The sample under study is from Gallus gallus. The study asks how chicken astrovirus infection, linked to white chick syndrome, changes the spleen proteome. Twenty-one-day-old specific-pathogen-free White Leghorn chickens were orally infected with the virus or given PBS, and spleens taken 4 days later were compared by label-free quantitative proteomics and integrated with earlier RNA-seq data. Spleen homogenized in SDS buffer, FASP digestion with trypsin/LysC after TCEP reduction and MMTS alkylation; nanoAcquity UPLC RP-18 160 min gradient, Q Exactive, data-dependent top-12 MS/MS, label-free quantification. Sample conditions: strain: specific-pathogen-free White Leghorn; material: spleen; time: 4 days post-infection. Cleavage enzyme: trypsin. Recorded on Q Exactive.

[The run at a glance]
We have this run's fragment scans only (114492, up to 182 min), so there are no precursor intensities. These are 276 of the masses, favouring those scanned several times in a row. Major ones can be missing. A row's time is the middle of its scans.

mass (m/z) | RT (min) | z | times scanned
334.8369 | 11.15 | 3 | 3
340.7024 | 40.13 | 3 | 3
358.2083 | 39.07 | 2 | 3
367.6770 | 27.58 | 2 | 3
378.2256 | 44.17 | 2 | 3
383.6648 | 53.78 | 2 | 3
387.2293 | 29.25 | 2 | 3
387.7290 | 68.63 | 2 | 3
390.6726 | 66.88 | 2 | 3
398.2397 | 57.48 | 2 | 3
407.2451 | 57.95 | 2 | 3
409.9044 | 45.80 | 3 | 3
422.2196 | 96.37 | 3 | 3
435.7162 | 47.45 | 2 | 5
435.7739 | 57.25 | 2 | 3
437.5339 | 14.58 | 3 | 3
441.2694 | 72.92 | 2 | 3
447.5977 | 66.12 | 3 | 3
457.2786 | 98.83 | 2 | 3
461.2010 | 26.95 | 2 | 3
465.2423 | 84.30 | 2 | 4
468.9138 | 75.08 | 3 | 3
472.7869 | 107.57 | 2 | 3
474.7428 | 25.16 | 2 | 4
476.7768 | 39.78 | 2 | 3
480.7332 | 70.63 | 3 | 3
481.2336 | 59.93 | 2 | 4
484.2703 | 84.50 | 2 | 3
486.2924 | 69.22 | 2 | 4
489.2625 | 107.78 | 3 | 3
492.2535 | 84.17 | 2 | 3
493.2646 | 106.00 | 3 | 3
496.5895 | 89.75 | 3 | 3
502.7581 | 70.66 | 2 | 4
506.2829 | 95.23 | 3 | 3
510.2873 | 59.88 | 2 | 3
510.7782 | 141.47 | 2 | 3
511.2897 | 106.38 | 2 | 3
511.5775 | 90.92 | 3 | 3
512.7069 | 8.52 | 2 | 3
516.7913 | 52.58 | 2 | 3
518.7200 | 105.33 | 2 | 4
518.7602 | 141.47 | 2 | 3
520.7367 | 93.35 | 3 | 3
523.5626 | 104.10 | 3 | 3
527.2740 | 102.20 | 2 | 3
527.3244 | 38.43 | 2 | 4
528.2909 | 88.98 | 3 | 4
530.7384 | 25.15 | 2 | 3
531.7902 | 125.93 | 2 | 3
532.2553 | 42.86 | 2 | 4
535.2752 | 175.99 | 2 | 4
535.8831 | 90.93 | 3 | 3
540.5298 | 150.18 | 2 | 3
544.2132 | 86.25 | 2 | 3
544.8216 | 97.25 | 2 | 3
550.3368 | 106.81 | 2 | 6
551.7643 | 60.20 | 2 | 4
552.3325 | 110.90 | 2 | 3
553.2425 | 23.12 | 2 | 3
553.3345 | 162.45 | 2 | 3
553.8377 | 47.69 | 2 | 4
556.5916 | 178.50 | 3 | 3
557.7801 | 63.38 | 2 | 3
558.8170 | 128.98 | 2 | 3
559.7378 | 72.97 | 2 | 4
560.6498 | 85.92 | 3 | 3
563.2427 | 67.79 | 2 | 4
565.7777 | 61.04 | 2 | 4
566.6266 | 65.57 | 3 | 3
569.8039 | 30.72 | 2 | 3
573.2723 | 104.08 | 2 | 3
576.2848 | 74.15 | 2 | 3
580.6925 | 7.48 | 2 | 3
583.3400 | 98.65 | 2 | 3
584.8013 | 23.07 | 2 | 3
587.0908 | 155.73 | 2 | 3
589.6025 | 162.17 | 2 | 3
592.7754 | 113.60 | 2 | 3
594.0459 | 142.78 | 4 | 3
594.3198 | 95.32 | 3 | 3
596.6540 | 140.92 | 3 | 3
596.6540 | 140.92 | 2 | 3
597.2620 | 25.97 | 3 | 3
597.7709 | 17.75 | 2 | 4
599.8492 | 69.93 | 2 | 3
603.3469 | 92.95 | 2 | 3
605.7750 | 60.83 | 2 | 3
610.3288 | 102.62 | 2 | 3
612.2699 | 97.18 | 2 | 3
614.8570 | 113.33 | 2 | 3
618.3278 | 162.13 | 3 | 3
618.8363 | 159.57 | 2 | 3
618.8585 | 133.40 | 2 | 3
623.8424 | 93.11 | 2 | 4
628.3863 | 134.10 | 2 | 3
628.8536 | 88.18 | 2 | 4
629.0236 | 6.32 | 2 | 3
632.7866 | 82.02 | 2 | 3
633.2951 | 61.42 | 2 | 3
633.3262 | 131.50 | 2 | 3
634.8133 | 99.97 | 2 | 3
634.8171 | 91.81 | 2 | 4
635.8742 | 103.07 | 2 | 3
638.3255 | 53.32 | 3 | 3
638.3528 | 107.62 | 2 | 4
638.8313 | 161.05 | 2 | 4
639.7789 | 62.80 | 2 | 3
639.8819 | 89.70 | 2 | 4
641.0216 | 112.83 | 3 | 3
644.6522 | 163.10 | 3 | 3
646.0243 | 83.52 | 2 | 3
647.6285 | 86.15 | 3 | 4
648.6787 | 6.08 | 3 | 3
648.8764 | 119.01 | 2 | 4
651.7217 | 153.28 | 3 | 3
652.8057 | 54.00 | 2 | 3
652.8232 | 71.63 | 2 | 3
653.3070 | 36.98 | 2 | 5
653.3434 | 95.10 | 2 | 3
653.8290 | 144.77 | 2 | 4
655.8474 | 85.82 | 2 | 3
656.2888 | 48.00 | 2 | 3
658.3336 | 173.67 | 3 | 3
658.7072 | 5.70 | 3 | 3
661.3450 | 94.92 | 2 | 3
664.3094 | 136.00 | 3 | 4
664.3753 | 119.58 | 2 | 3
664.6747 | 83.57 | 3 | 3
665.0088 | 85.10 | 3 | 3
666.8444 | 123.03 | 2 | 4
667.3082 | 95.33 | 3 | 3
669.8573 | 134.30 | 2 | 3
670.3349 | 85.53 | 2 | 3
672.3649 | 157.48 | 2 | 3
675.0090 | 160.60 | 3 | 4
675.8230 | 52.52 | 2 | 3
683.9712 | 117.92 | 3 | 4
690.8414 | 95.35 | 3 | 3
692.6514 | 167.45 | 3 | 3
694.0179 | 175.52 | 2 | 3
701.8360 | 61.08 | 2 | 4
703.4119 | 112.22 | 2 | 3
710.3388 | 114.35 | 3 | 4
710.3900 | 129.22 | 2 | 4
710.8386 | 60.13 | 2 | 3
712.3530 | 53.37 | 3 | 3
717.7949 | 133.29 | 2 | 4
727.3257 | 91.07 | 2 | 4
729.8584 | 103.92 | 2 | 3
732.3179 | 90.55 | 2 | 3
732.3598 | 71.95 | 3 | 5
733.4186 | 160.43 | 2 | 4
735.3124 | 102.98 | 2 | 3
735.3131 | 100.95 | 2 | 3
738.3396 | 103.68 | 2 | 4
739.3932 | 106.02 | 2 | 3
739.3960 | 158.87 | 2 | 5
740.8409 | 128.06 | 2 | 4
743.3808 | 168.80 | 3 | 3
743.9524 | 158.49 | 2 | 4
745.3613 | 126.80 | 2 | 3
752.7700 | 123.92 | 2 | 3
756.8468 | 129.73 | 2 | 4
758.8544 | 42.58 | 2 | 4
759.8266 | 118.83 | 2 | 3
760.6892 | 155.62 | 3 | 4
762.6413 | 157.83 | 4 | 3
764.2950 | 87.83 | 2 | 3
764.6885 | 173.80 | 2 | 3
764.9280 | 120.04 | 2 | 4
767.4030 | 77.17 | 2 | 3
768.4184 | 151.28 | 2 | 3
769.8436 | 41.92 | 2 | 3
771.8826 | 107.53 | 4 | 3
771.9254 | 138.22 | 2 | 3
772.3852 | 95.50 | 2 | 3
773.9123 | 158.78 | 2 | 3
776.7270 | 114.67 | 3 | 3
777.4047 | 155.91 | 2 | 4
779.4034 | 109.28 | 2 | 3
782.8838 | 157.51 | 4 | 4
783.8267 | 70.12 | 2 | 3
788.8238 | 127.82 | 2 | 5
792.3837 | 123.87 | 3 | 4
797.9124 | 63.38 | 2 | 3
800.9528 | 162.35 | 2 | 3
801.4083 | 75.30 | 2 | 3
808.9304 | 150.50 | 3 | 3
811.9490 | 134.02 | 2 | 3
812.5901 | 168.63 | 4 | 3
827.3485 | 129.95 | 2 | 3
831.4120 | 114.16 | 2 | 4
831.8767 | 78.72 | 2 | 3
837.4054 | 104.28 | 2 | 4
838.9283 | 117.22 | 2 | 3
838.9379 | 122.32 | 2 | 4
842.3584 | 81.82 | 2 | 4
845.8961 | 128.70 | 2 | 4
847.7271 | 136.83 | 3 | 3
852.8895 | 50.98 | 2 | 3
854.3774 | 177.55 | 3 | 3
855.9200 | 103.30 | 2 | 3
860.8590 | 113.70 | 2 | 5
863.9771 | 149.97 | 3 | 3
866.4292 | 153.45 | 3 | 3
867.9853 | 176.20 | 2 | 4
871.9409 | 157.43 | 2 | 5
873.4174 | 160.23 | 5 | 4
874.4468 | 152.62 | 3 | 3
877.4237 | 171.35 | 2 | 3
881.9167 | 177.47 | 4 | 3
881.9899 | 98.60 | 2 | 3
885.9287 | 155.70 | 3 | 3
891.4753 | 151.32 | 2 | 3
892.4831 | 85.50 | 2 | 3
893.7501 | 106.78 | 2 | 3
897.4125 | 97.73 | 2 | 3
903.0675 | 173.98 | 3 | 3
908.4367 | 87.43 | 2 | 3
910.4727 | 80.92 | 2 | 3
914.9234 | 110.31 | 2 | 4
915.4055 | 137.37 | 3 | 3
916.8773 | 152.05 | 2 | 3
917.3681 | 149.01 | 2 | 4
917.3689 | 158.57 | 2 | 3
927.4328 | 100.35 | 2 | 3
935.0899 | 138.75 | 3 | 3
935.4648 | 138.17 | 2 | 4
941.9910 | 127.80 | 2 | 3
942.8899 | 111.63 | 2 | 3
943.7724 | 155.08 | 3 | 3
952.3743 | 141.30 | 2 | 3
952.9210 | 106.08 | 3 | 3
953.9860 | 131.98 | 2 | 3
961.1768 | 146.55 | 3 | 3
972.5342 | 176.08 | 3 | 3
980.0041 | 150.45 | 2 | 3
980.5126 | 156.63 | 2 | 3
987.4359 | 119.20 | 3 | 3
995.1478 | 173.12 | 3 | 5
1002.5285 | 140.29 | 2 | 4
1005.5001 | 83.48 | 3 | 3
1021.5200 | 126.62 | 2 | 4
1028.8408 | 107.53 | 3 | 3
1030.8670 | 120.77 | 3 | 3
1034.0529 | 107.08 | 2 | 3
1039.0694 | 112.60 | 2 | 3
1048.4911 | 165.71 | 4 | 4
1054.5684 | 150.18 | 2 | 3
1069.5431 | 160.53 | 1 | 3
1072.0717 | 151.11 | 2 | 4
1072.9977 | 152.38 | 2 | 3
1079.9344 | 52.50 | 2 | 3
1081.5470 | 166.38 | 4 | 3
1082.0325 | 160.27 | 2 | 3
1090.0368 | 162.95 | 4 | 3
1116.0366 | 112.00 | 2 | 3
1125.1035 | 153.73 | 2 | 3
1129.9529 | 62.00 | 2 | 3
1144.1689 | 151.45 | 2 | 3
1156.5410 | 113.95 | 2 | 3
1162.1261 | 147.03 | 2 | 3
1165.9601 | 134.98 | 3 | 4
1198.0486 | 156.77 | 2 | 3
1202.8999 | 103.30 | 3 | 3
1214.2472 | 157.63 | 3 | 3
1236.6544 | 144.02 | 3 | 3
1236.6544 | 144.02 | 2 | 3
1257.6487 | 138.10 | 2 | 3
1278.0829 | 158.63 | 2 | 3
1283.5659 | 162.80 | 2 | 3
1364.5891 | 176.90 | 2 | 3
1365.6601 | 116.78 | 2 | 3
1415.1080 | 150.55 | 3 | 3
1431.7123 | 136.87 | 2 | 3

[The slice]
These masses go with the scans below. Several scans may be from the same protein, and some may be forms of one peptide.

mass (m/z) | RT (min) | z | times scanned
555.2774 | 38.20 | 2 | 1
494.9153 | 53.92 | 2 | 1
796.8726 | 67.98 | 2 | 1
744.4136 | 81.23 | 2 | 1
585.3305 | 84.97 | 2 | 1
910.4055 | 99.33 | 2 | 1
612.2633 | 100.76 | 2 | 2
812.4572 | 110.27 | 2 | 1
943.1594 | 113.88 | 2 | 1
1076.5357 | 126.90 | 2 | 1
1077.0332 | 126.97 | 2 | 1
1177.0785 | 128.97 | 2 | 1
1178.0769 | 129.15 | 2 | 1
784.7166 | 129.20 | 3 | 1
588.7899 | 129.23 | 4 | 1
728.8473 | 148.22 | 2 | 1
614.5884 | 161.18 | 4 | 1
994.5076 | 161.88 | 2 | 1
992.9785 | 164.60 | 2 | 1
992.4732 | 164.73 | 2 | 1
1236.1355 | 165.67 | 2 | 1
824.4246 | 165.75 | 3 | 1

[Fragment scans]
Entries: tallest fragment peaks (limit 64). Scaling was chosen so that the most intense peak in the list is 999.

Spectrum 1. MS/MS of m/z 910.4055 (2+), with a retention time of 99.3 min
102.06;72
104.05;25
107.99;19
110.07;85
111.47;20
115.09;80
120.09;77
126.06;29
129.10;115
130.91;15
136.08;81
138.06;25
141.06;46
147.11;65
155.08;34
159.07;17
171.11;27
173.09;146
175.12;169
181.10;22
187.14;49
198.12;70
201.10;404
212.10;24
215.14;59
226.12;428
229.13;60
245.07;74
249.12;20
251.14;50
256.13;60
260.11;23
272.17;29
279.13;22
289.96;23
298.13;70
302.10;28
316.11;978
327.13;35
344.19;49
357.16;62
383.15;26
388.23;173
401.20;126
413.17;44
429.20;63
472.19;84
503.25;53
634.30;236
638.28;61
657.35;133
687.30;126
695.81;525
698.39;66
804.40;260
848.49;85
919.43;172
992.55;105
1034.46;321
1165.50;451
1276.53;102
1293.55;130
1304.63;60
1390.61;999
Proposed sequence: AEDLPQMDDAVMDNVR picked at isotope +1
P(correct): 99%
Source protein: Dysferlin (DYSF, A0A8V0ZDJ2)
Annotation: imm(M) 104.05, internal AV 171.11, a2 173.09, y1 175.12, internal PQ-CO 198.12, internal PQ 226.12, internal QM 260.11, internal DDA 302.10, b3 316.11, internal PQM 357.16, y3 388.23, a4 401.20, b4 429.20, internal PQMD 472.19, y4 503.25, y5 634.30, y11-H2O++ 638.28, y12-NH3++ 687.30, y12++ 695.81, y7 804.40, y8 919.43, y9 1034.46, y10 1165.50, y11-NH3 1276.53, y11 1293.55, y12 1390.61

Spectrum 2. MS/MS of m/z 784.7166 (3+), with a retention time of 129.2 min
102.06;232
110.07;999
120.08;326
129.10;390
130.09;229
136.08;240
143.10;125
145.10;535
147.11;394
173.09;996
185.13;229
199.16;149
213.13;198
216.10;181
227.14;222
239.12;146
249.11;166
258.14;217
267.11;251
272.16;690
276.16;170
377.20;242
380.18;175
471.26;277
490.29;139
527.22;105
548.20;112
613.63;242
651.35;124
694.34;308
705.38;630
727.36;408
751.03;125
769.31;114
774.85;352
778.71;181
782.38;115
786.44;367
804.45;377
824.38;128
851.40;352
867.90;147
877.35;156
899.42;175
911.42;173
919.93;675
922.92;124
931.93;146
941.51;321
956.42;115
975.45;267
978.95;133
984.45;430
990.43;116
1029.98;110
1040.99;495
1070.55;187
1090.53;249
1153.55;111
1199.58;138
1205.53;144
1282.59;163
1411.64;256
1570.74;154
Proposed sequence: TAVLEHMEELEEHVSQLTEK
P(correct): 99%
Source protein: Formin like 1 (FMNL1, A0A8V1A2P0)
Annotation: imm(E) 102.06, imm(H) 110.07, y1-NH3 130.09, a2 145.10, y1 147.11, b2 173.09, internal SQ 216.10, internal EH-CO 239.12, y2-H2O 258.14, internal EH 267.11, b3 272.16, y2 276.16, y3 377.20, y8++ 471.26, y4 490.29, b6 651.35, y17+++ 694.34, y6 705.38, y18+++ 727.36, y19+++ 751.03, b13++ 774.85, p-H2O+++ 778.71, b7 782.38, y7-H2O 786.44, y7 804.45, b14++ 824.38, y14++ 851.40, b15++ 867.90, b8 911.42, y15++ 919.93, b16-H2O++ 922.92, b16++ 931.93, y8 941.51, y16-H2O++ 975.45, y16++ 984.45, b18-H2O++ 1029.98, y17++ 1040.99, y9 1070.55, y18++ 1090.53, b10 1153.55, y10 1199.58, b11 1282.59, b12 1411.64, y13 1570.74

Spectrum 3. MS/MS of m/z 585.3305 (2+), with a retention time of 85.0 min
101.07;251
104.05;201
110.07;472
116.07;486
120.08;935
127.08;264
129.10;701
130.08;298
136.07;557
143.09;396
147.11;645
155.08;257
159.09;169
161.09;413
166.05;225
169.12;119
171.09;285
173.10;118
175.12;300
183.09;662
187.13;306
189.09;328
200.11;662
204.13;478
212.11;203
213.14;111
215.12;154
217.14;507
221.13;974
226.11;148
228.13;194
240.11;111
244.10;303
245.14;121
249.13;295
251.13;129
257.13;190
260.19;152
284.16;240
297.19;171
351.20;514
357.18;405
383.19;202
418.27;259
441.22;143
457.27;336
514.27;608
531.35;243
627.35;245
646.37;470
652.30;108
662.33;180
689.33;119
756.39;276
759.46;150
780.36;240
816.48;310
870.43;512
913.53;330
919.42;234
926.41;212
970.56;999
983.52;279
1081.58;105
Proposed sequence: AQGPGLDISALK
P(correct): 99%
Source protein: Formin like 1 (FMNL1, A0A8V1A2P0)
Annotation: y1 147.11, b2 200.11, b3 257.13, y2 260.19, internal PGLD 383.19, y4 418.27, y9++ 457.27, y5 531.35, y6 646.37, y7 759.46, y8 816.48, y9 913.53, y10 970.56, y11-NH3 1081.58

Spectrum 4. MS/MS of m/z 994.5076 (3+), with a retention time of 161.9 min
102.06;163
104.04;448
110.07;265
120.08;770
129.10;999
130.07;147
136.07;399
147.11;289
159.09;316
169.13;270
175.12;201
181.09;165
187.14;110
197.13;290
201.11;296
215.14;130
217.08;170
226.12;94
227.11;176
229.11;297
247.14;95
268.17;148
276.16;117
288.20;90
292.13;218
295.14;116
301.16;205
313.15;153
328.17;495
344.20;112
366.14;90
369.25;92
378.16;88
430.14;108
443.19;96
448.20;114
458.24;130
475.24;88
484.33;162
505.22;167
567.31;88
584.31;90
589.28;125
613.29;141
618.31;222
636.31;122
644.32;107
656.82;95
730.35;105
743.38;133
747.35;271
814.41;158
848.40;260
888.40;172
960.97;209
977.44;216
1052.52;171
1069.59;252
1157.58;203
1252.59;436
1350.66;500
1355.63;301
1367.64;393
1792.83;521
Proposed sequence: MPVFNWVALKPSQIDGTVFTELNDEK picked at isotope +3
P(correct): 99%
Source protein: Formin like 1 (FMNL1, A0A8V1A2P0)
Annotation: imm(E) 102.06, imm(F) 120.08, y2-NH3++ 130.07, y1 147.11, imm(W) 159.09, y2 276.16, internal PSQ-H2O 295.14, internal PSQ 313.15, b3 328.17, internal PVF 344.20, internal FTE 378.16, internal FNW 448.20, internal PVFN 458.24, b4 475.24, y4 505.22, b5 589.28, y5 618.31, internal PVFNW 644.32, internal PVFNWV 743.38, y6 747.35, y7 848.40, y17++ 960.97, y8-H2O 977.44, y11 1252.59, y12 1367.64, y16 1792.83

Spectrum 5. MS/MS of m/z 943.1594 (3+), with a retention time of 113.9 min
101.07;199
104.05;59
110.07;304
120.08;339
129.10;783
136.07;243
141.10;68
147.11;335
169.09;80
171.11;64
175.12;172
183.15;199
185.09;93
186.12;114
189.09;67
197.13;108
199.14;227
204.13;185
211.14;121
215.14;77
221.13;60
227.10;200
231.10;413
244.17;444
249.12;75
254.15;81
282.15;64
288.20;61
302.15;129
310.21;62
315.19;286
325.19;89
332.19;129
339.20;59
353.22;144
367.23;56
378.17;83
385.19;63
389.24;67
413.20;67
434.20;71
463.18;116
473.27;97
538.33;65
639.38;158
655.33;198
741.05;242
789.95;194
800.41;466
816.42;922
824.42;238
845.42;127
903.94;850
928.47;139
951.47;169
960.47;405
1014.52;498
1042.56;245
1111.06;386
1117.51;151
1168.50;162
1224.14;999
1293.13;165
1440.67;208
Proposed sequence: [Gln->pyro-Glu]-QGLVPEHVETRPLYSPLQPEIEQGK
P(correct): 90%
Source protein: Dysferlin (DYSF, A0A8V0ZDJ2)
Annotation: imm(Q) 101.07, imm(H) 110.07, y1-H2O 129.10, imm(Y) 136.07, y1 147.11, y2-H2O 186.12, y2 204.13, a3 254.15, b3 282.15, internal LVP 310.21, y3 332.19, internal PLQ 339.20, internal GLVP 367.23, b12-NH3++ 655.33, y7 800.41, y8 928.47, b18++ 1014.52, y18++ 1042.56, y21++ 1224.14

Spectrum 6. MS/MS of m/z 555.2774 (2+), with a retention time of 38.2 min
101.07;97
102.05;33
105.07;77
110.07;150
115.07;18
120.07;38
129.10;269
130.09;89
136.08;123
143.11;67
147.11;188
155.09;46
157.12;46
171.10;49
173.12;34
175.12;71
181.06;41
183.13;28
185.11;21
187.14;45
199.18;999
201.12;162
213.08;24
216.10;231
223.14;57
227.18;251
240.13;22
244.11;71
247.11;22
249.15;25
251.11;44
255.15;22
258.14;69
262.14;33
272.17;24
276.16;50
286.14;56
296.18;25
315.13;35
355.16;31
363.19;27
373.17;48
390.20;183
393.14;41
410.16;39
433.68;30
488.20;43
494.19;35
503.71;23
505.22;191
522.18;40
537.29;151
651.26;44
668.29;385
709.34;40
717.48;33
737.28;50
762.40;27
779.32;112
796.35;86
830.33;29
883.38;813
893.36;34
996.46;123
Proposed sequence: LLSQYDNEK
P(correct): 99%
Source protein: Formin like 1 (FMNL1, A0A8V1A2P0)
Annotation: y1-NH3 130.09, imm(Y) 136.08, y1 147.11, internal LS 201.12, internal SQ 216.10, b2 227.18, y2 276.16, y3-NH3 373.17, y3 390.20, internal YDN 393.14, y7-NH3++ 433.68, y4-NH3 488.20, internal SQYD 494.19, y4 505.22, internal YDNE 522.18, y5-NH3 651.26, y5 668.29, y6-NH3 779.32, y6 796.35, y7 883.38, y8 996.46

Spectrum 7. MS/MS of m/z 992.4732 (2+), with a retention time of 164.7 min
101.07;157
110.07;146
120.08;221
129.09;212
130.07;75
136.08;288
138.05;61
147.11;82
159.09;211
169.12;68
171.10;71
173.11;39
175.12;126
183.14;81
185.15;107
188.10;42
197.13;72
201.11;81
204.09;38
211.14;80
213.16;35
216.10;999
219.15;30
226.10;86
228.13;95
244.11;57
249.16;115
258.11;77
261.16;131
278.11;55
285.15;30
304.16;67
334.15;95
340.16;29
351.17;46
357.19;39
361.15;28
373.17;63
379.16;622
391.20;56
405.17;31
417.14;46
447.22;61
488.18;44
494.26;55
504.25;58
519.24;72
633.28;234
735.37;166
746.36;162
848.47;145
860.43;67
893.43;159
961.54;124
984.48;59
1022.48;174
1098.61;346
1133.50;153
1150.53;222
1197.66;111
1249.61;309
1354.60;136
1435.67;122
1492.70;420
Proposed sequence: TNYIGWVQEFLNEENK
P(correct): 99%
Source protein: Formin like 1 (FMNL1, A0A8V1A2P0)
Annotation: imm(Q) 101.07, imm(F) 120.08, imm(Y) 136.08, y1 147.11, imm(W) 159.09, a2 188.10, b2 216.10, internal VQ 228.13, internal GW 244.11, internal QE 258.11, y2 261.16, internal NY 278.11, a3 351.17, b3-H2O 361.15, y3-NH3 373.17, b3 379.16, internal NYI 391.20, internal QEF 405.17, internal VQEF 504.25, y4 519.24, y5 633.28, y6 746.36, y7 893.43, y8 1022.48, y9-NH3 1133.50, y9 1150.53, y10 1249.61, y11 1435.67, y12 1492.70

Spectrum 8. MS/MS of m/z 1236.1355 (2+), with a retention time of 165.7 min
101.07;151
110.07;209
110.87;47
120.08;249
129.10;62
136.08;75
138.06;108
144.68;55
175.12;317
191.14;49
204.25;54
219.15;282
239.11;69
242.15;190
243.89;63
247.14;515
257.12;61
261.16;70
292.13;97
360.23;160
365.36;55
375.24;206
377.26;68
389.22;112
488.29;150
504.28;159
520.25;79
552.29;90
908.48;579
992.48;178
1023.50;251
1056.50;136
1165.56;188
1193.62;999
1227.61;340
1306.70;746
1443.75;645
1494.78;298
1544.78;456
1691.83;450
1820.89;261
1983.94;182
Proposed sequence: VFLQYEFTHLGLDQYLESLR
P(correct): 99%
Source protein: Formin like 1 (FMNL1, A0A8V1A2P0)
Annotation: imm(Q) 101.07, imm(H) 110.07, imm(F) 120.08, imm(Y) 136.08, y1 175.12, a2 219.15, internal TH 239.11, internal LQ 242.15, b2 247.14, internal FL 261.16, internal QY 292.13, b3 360.23, y3 375.24, internal FLQ 389.22, b4 488.29, y4 504.28, y7 908.48, y16++ 992.48, y8 1023.50, y17++ 1056.50, b9 1165.56, y10 1193.62, p-NH3++ 1227.61, y11 1306.70, y12 1443.75, y13 1544.78, b14 1691.83, y15 1820.89

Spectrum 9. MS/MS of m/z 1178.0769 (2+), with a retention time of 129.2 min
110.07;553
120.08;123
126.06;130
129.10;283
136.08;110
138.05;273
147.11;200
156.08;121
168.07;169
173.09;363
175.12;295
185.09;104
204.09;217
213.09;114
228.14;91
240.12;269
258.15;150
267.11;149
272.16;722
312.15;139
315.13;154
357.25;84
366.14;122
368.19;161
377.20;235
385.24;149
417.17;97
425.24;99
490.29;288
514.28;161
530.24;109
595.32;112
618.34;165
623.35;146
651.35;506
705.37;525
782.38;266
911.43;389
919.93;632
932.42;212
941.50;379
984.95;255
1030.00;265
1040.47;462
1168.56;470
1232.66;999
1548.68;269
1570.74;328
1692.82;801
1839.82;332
Proposed sequence: TAVLEHMEELEEHVSQLTEK picked at isotope +3
P(correct): 99%
Source protein: Formin like 1 (FMNL1, A0A8V1A2P0)
Annotation: imm(H) 110.07, y1-H2O 129.10, y1 147.11, b2 173.09, y2-H2O 258.15, internal EH 267.11, b3 272.16, y3 377.20, b4 385.24, y4 490.29, b5 514.28, y5 618.34, a6 623.35, b6 651.35, y6 705.37, b7 782.38, b8 911.43, y15++ 919.93, y8 941.50, b18-H2O++ 1030.00, b9 1040.47, b13 1548.68, y13 1570.74

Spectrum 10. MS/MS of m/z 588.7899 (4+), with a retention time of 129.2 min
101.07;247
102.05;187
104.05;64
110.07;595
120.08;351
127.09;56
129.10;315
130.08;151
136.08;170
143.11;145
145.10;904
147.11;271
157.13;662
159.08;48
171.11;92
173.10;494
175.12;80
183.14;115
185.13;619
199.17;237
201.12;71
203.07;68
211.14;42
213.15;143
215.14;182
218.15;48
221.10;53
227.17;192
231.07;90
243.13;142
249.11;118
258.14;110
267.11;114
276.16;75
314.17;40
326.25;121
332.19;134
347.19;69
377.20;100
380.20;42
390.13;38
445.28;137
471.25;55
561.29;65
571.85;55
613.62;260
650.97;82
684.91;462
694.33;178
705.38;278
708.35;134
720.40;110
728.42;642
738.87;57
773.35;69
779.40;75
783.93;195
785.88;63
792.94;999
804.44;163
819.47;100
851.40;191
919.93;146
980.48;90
The same neutral mass as scan 2, in a different charge state and at about the same time. The peaks in common include that scan's y2, y3, y6, y7, y8++, y14++, y15++ and y17+++.
Proposed sequence: TAVLEHMEELEEHVSQLTEK
P(correct): 99%
Source protein: Formin like 1 (FMNL1, A0A8V1A2P0)
Annotation: imm(Q) 101.07, imm(E) 102.05, imm(M) 104.05, imm(H) 110.07, a2 145.10, y1 147.11, y2-H2O 258.14, y2 276.16, y3 377.20, internal MEE 390.13, y8++ 471.25, y15+++ 613.62, y17+++ 694.33, y6 705.38, y13++ 785.88, y7 804.44, y14++ 851.40, y15++ 919.93

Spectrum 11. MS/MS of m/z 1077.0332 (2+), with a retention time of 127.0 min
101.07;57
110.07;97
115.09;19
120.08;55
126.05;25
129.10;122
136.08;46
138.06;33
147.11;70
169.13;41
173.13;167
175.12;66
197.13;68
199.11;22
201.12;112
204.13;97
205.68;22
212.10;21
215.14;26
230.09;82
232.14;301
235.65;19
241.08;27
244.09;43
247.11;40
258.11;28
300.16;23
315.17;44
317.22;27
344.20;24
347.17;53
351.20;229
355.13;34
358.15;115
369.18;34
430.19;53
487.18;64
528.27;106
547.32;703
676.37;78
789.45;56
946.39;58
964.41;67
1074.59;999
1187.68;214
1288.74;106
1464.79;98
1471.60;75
Proposed sequence: SINDQENYLPSTLEPVFGK picked at isotope +2
P(correct): 99%
Source protein: Dysferlin (DYSF, A0A8V0ZDJ2)
Annotation: imm(Q) 101.07, imm(F) 120.08, imm(Y) 136.08, y1 147.11, internal PV-CO 169.13, a2 173.13, internal PV 197.13, b2 201.12, y2 204.13, internal TL 215.14, internal DQ 244.09, internal QE 258.11, b3 315.17, internal PVF 344.20, y3 351.20, b4 430.19, internal NDQE 487.18, internal PSTLE 528.27, y5 547.32, y6 676.37, y7 789.45, b8-H2O 946.39, b8 964.41, y10 1074.59, y11 1187.68, y13 1464.79

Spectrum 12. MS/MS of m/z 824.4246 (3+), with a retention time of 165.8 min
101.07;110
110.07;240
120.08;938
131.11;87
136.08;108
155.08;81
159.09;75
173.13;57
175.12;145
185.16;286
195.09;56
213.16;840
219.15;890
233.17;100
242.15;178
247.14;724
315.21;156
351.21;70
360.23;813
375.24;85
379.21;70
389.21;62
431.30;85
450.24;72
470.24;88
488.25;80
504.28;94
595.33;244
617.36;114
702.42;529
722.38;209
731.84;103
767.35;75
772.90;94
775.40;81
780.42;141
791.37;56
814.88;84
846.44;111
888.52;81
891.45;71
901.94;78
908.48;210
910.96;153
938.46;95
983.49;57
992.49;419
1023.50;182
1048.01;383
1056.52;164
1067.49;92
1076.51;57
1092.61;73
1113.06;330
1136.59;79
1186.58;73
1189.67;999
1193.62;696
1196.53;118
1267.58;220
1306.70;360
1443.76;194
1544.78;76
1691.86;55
Same neutral mass as scan 8, in a different charge state and at about the same time. The peaks in common include that scan's y7, y8, y10, y11, y12, y13, y16++ and y17++.
Proposed sequence: VFLQYEFTHLGLDQYLESLR
P(correct): 99%
Source protein: Formin like 1 (FMNL1, A0A8V1A2P0)
Annotation: imm(Q) 101.07, imm(H) 110.07, imm(F) 120.08, imm(Y) 136.08, y1 175.12, a2 219.15, b2 247.14, b3 360.23, y3 375.24, y4 504.28, y5 617.36, y12++ 722.38, y13++ 772.90, y6 780.42, b14++ 846.44, y7-NH3 891.45, y15-H2O++ 901.94, y7 908.48, y15++ 910.96, y16-H2O++ 983.49, y16++ 992.49, y8 1023.50, y17-NH3++ 1048.01, y17++ 1056.52, y18++ 1113.06, y9 1136.59, y19++ 1186.58, y10 1193.62, y11 1306.70, y12 1443.76, y13 1544.78, b14 1691.86
Probable co-eluting peptide: IAGHAEEYGAETLER [z=2] - b3 242.15, b4 379.21, b5 450.24, y7 775.40, y8 938.46, y9 1067.49, y11 1267.58

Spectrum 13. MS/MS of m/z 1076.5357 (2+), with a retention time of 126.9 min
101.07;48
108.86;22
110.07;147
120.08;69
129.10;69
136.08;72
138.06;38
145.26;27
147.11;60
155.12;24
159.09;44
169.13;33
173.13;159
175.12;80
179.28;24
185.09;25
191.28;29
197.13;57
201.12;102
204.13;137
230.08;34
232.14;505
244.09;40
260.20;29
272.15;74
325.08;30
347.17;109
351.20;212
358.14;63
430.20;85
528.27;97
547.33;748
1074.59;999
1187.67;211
Proposed sequence: SINDQENYLPSTLEPVFGK picked at isotope +1
P(correct): 90%
Source protein: Dysferlin (DYSF, A0A8V0ZDJ2)
Annotation: imm(Q) 101.07, imm(F) 120.08, y1-H2O 129.10, imm(Y) 136.08, y1 147.11, internal PV-CO 169.13, a2 173.13, internal PS 185.09, internal PV 197.13, b2 201.12, internal ND 230.08, internal DQ 244.09, y3 351.20, internal NDQ 358.14, b4 430.20, internal PSTLE 528.27, y5 547.33, y10 1074.59, y11 1187.67

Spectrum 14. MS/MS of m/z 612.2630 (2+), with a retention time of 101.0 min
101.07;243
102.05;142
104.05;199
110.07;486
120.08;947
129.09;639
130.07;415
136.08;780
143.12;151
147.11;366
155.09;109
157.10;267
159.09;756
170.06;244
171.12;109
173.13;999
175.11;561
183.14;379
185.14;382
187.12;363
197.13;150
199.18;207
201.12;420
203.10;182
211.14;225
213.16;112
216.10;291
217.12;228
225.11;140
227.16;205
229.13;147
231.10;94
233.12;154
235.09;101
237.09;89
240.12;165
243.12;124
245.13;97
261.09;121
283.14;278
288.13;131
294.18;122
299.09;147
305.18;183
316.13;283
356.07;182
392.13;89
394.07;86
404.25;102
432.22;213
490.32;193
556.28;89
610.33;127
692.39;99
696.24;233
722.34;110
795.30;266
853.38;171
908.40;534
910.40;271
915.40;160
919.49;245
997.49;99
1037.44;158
Proposed sequence: WELVC[Methylthio]DQER
P(correct): 90%
Source protein: Formin like 1 (FMNL1, A0A8V1A2P0)
Annotation: imm(Q) 101.07, imm(W) 159.09, a2 288.13, b2 316.13, y3 432.22, y5 696.24, y7 908.40, y8 1037.44

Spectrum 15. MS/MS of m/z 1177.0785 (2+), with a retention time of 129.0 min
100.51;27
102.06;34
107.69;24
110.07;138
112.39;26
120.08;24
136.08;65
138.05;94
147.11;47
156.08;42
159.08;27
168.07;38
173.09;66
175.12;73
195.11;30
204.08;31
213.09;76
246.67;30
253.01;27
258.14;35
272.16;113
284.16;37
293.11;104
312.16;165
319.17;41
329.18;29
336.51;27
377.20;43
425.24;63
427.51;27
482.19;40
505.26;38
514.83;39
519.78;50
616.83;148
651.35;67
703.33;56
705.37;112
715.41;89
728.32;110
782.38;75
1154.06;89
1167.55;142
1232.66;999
Proposed sequence: TAVLEHMEELEEHVSQLTEK picked at isotope +1
P(correct): 85%
Source protein: Formin like 1 (FMNL1, A0A8V1A2P0)
Annotation: imm(E) 102.06, imm(H) 110.07, y1 147.11, b2 173.09, y2-H2O 258.14, b3 272.16, internal SQL 329.18, y3 377.20, b6 651.35, y6 705.37, b7 782.38, p-H2O++ 1167.55

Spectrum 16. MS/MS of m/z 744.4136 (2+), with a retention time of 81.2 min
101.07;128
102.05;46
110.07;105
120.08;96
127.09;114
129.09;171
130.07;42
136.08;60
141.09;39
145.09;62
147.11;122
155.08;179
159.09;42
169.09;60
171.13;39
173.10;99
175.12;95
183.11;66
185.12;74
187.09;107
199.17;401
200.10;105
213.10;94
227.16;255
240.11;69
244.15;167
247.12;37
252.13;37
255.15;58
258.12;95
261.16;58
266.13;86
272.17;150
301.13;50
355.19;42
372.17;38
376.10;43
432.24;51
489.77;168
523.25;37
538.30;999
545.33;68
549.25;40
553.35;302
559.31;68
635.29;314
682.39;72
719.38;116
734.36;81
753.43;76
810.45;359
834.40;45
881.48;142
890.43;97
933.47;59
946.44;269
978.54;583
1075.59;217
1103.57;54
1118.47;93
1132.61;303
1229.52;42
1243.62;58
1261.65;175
Proposed sequence: LLEGPPAGAEPALPR
P(correct): 99%
Source protein: 2-aminoethanethiol dioxygenase (ADO, A0A8V0Y268)
Annotation: internal GP-CO 127.09, internal GP 155.08, y1 175.12, internal AGA 200.10, internal GPP 252.13, y2-NH3 255.15, y2 272.17, y9-H2O++ 432.24, y10++ 489.77, internal PPAGAE 523.25, y11++ 538.30, y5 553.35, y6 682.39, y7 753.43, y8 810.45, y9 881.48, y10 978.54, y11 1075.59, b12 1103.57, y12 1132.61, y13 1261.65

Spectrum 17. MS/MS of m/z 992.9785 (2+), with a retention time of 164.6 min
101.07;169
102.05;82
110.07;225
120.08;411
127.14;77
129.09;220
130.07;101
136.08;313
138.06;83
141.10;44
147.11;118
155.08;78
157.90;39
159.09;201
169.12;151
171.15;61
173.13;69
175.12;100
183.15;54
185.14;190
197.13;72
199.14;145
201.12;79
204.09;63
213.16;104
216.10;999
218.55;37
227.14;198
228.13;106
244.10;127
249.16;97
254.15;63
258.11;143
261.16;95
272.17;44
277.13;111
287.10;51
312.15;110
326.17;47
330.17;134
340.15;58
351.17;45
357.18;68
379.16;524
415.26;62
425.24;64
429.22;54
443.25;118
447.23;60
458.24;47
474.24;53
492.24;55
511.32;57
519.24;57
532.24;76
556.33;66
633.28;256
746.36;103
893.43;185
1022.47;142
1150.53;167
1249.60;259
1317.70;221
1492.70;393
Proposed sequence: TNYIGWVQEFLNEENK picked at isotope +1
P(correct): 99%
Source protein: Formin like 1 (FMNL1, A0A8V1A2P0)
Annotation: imm(Q) 101.07, imm(E) 102.05, imm(F) 120.08, imm(Y) 136.08, y1 147.11, imm(W) 159.09, b2 216.10, internal VQ 228.13, internal GW 244.10, internal QE 258.11, y2 261.16, a3 351.17, b3 379.16, b4-H2O 474.24, b4 492.24, y4 519.24, b5-NH3 532.24, y5 633.28, y6 746.36, y7 893.43, y8 1022.47, y9 1150.53, y10 1249.60, y12 1492.70

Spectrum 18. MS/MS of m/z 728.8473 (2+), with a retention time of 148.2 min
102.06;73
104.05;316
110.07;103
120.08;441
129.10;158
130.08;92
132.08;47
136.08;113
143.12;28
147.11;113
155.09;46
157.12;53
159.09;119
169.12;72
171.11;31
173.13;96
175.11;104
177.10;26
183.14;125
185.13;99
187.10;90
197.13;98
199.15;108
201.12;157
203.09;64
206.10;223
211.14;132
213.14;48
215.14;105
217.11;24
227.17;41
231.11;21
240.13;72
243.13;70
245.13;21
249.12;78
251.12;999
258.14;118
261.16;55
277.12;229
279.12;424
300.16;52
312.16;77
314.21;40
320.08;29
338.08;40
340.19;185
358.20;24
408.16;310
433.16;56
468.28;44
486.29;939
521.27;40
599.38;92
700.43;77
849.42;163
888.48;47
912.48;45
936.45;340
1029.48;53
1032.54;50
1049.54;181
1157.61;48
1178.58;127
Proposed sequence: MFELSC[Methylthio]TLPLEK
P(correct): 99%
Source protein: Dysferlin (DYSF, A0A8V0ZDJ2)
Annotation: imm(E) 102.06, imm(M) 104.05, imm(F) 120.08, y1 147.11, internal TL-H2O 197.13, internal LP 211.14, internal TL 215.14, a2 251.12, b2 279.12, internal SC[Methylthio]T-H2O 320.08, internal SC[Methylthio]T 338.08, internal PLE 340.19, b3 408.16, y4-H2O 468.28, y4 486.29, y5 599.38, y6 700.43, y7 849.42, y8 936.45, y9 1049.54, y10 1178.58

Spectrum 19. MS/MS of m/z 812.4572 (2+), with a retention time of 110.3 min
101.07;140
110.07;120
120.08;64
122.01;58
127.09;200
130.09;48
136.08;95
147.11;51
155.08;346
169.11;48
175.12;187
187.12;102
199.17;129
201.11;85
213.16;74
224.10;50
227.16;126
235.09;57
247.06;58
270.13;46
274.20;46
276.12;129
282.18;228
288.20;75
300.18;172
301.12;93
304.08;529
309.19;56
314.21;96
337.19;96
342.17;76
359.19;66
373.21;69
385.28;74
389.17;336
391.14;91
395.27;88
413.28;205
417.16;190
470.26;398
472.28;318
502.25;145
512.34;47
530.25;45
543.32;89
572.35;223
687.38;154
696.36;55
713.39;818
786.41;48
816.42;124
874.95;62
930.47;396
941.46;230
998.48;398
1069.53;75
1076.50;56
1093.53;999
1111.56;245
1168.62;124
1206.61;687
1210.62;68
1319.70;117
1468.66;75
Proposed sequence: VSLLVLGPGDEAPVEK picked at isotope +1
P(correct): 90%
Source protein: Dysferlin (DYSF, A0A8V0ZDJ2)
Annotation: y1-NH3 130.09, y1 147.11, b3-H2O 282.18, a4 385.28, b4-H2O 395.27, b4 413.28, y4 472.28, b5 512.34, y5 543.32, y9 941.46, y10 998.48, y11 1111.56, y12 1210.62

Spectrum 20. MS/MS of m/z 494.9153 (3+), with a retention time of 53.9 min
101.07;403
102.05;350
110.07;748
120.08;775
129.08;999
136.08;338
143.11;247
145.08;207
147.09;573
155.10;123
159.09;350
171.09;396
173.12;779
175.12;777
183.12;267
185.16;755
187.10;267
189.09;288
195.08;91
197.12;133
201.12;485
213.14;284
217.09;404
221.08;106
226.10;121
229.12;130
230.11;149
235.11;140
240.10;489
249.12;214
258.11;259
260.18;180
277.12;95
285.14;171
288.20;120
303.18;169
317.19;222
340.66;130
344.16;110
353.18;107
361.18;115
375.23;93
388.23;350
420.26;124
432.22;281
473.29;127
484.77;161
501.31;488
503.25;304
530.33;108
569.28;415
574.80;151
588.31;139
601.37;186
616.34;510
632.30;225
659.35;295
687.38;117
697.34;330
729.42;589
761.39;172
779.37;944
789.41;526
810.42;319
Proposed sequence: TDTQNLLQHAADR
P(correct): 99%
Source protein: Dysferlin (DYSF, A0A8V0ZDJ2)
Annotation: imm(Q) 101.07, imm(H) 110.07, y1 175.12, a2 189.09, y5++ 285.14, y6-NH3++ 340.66, y3-NH3 344.16, y3 361.18, y4 432.22, y5 569.28, y10-NH3++ 574.80, y6 697.34, y7 810.42

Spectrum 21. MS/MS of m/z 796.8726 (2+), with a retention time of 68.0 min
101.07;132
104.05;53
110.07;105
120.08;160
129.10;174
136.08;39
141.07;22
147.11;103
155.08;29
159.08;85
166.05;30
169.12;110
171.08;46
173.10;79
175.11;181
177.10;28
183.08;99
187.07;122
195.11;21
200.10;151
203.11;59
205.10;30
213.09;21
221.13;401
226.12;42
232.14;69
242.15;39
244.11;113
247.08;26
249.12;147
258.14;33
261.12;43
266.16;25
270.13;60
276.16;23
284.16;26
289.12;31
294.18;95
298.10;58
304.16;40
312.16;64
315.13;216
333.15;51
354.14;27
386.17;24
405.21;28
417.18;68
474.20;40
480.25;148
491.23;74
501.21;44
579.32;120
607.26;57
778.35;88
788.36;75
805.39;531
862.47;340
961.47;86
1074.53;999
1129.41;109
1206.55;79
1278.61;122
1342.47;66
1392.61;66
Proposed sequence: AQDANDDPSVVGEFK picked at isotope +1
P(correct): 90%
Source protein: Dysferlin (DYSF, A0A8V0ZDJ2)
Annotation: imm(Q) 101.07, imm(F) 120.08, y1-H2O 129.10, y1 147.11, b2-NH3 183.08, b2 200.10, internal PSV 284.16, y2 294.18, b3-NH3 298.10, b3 315.13, b4 386.17, y3-H2O 405.21, y4 480.25, y5 579.32, y8 862.47, y13 1392.61

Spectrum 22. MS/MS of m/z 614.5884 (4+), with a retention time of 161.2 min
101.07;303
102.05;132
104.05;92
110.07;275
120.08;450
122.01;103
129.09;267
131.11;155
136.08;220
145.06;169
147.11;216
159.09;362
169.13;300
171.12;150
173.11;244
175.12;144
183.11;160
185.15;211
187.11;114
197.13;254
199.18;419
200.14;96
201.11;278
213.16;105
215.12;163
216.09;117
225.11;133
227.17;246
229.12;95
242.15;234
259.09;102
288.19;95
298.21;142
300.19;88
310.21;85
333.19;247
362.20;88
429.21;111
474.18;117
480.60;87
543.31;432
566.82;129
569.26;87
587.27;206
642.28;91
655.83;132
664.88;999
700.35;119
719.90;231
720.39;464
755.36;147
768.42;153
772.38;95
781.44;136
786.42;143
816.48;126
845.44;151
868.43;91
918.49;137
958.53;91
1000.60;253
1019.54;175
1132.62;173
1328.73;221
Proposed sequence: SGAEELLSVIQPVLTHTHPLWK
P(correct): 99%
Source protein: Torsin family 4 member A (TOR4A, F1NLT2)
Annotation: imm(Q) 101.07, imm(H) 110.07, b2 145.06, y1 147.11, internal LSV 300.19, internal PVL 310.21, y2 333.19, b5 474.18, y9++ 566.82, b6-H2O 569.26, b6 587.27, y11++ 664.88, b7 700.35, y12-H2O++ 719.90, y12-NH3++ 720.39, y6 781.44, y7 918.49, y8 1019.54, y9 1132.62

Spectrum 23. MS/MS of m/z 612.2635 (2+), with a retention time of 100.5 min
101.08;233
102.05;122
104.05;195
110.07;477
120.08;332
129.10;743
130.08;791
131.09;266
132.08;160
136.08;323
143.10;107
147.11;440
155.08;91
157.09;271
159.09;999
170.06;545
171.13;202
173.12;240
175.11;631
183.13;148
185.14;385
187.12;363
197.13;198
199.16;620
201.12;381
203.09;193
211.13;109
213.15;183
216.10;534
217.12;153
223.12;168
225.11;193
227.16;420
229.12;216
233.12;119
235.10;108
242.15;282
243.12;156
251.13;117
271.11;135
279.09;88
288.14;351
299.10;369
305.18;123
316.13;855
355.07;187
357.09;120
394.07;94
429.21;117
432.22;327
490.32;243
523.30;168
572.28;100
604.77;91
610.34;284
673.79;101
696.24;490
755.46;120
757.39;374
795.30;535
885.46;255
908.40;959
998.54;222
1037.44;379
The same precursor as scan 14. Recurring here: scan 14's b2, y3, y5, y7 and y8.
Proposed sequence: WELVC[Methylthio]DQER
P(correct): 99%
Source protein: Formin like 1 (FMNL1, A0A8V1A2P0)
Annotation: imm(W) 159.09, b2 316.13, b3 429.21, y3 432.22, y5 696.24, y7 908.40, y8 1037.44

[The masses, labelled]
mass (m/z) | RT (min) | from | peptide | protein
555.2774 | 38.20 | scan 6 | LLSQYDNEK | FMNL1
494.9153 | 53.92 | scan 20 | TDTQNLLQHAADR | DYSF
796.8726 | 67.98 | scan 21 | AQDANDDPSVVGEFK picked at isotope +1 | DYSF
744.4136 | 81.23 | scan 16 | LLEGPPAGAEPALPR | ADO
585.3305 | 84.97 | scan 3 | AQGPGLDISALK | FMNL1
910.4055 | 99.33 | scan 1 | AEDLPQMDDAVMDNVR picked at isotope +1 | DYSF
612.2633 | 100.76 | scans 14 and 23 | WELVC[Methylthio]DQER | FMNL1
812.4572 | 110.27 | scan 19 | VSLLVLGPGDEAPVEK picked at isotope +1 | DYSF
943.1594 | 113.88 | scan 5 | [Gln->pyro-Glu]-QGLVPEHVETRPLYSPLQPEIEQGK | DYSF
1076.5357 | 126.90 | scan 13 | SINDQENYLPSTLEPVFGK picked at isotope +1 | DYSF
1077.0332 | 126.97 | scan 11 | SINDQENYLPSTLEPVFGK picked at isotope +2 | DYSF
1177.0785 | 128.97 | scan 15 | TAVLEHMEELEEHVSQLTEK picked at isotope +1 | FMNL1
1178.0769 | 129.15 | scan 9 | TAVLEHMEELEEHVSQLTEK picked at isotope +3 | FMNL1
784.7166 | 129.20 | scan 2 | TAVLEHMEELEEHVSQLTEK | FMNL1
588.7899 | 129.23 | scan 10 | TAVLEHMEELEEHVSQLTEK | FMNL1
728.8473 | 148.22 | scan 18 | MFELSC[Methylthio]TLPLEK | DYSF
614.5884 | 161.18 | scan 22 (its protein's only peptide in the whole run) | SGAEELLSVIQPVLTHTHPLWK | TOR4A (rests on one peptide)
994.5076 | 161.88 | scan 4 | MPVFNWVALKPSQIDGTVFTELNDEK picked at isotope +3 | FMNL1
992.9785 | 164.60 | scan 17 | TNYIGWVQEFLNEENK picked at isotope +1 | FMNL1
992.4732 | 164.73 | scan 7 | TNYIGWVQEFLNEENK | FMNL1
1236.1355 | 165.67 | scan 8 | VFLQYEFTHLGLDQYLESLR | FMNL1
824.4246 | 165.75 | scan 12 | VFLQYEFTHLGLDQYLESLR | FMNL1

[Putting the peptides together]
- Scans 1, 5, 11, 13, 18, 19, 20 and 21: 7 peptides of Dysferlin (DYSF, A0A8V0ZDJ2). These scans cover residues 391-406, 440-455, 710-722, 1589-1603, 1668-1698 and 1815-1839 of its 2137 residues.
- Scans 2, 3, 4, 6, 7, 8, 9, 10, 12, 14, 15, 17 and 23: 7 peptides of Formin like 1 (FMNL1, A0A8V1A2P0). These scans cover residues 27-35, 37-45, 92-107, 310-329, 361-380, 600-625 and 643-654 of its 1064 residues.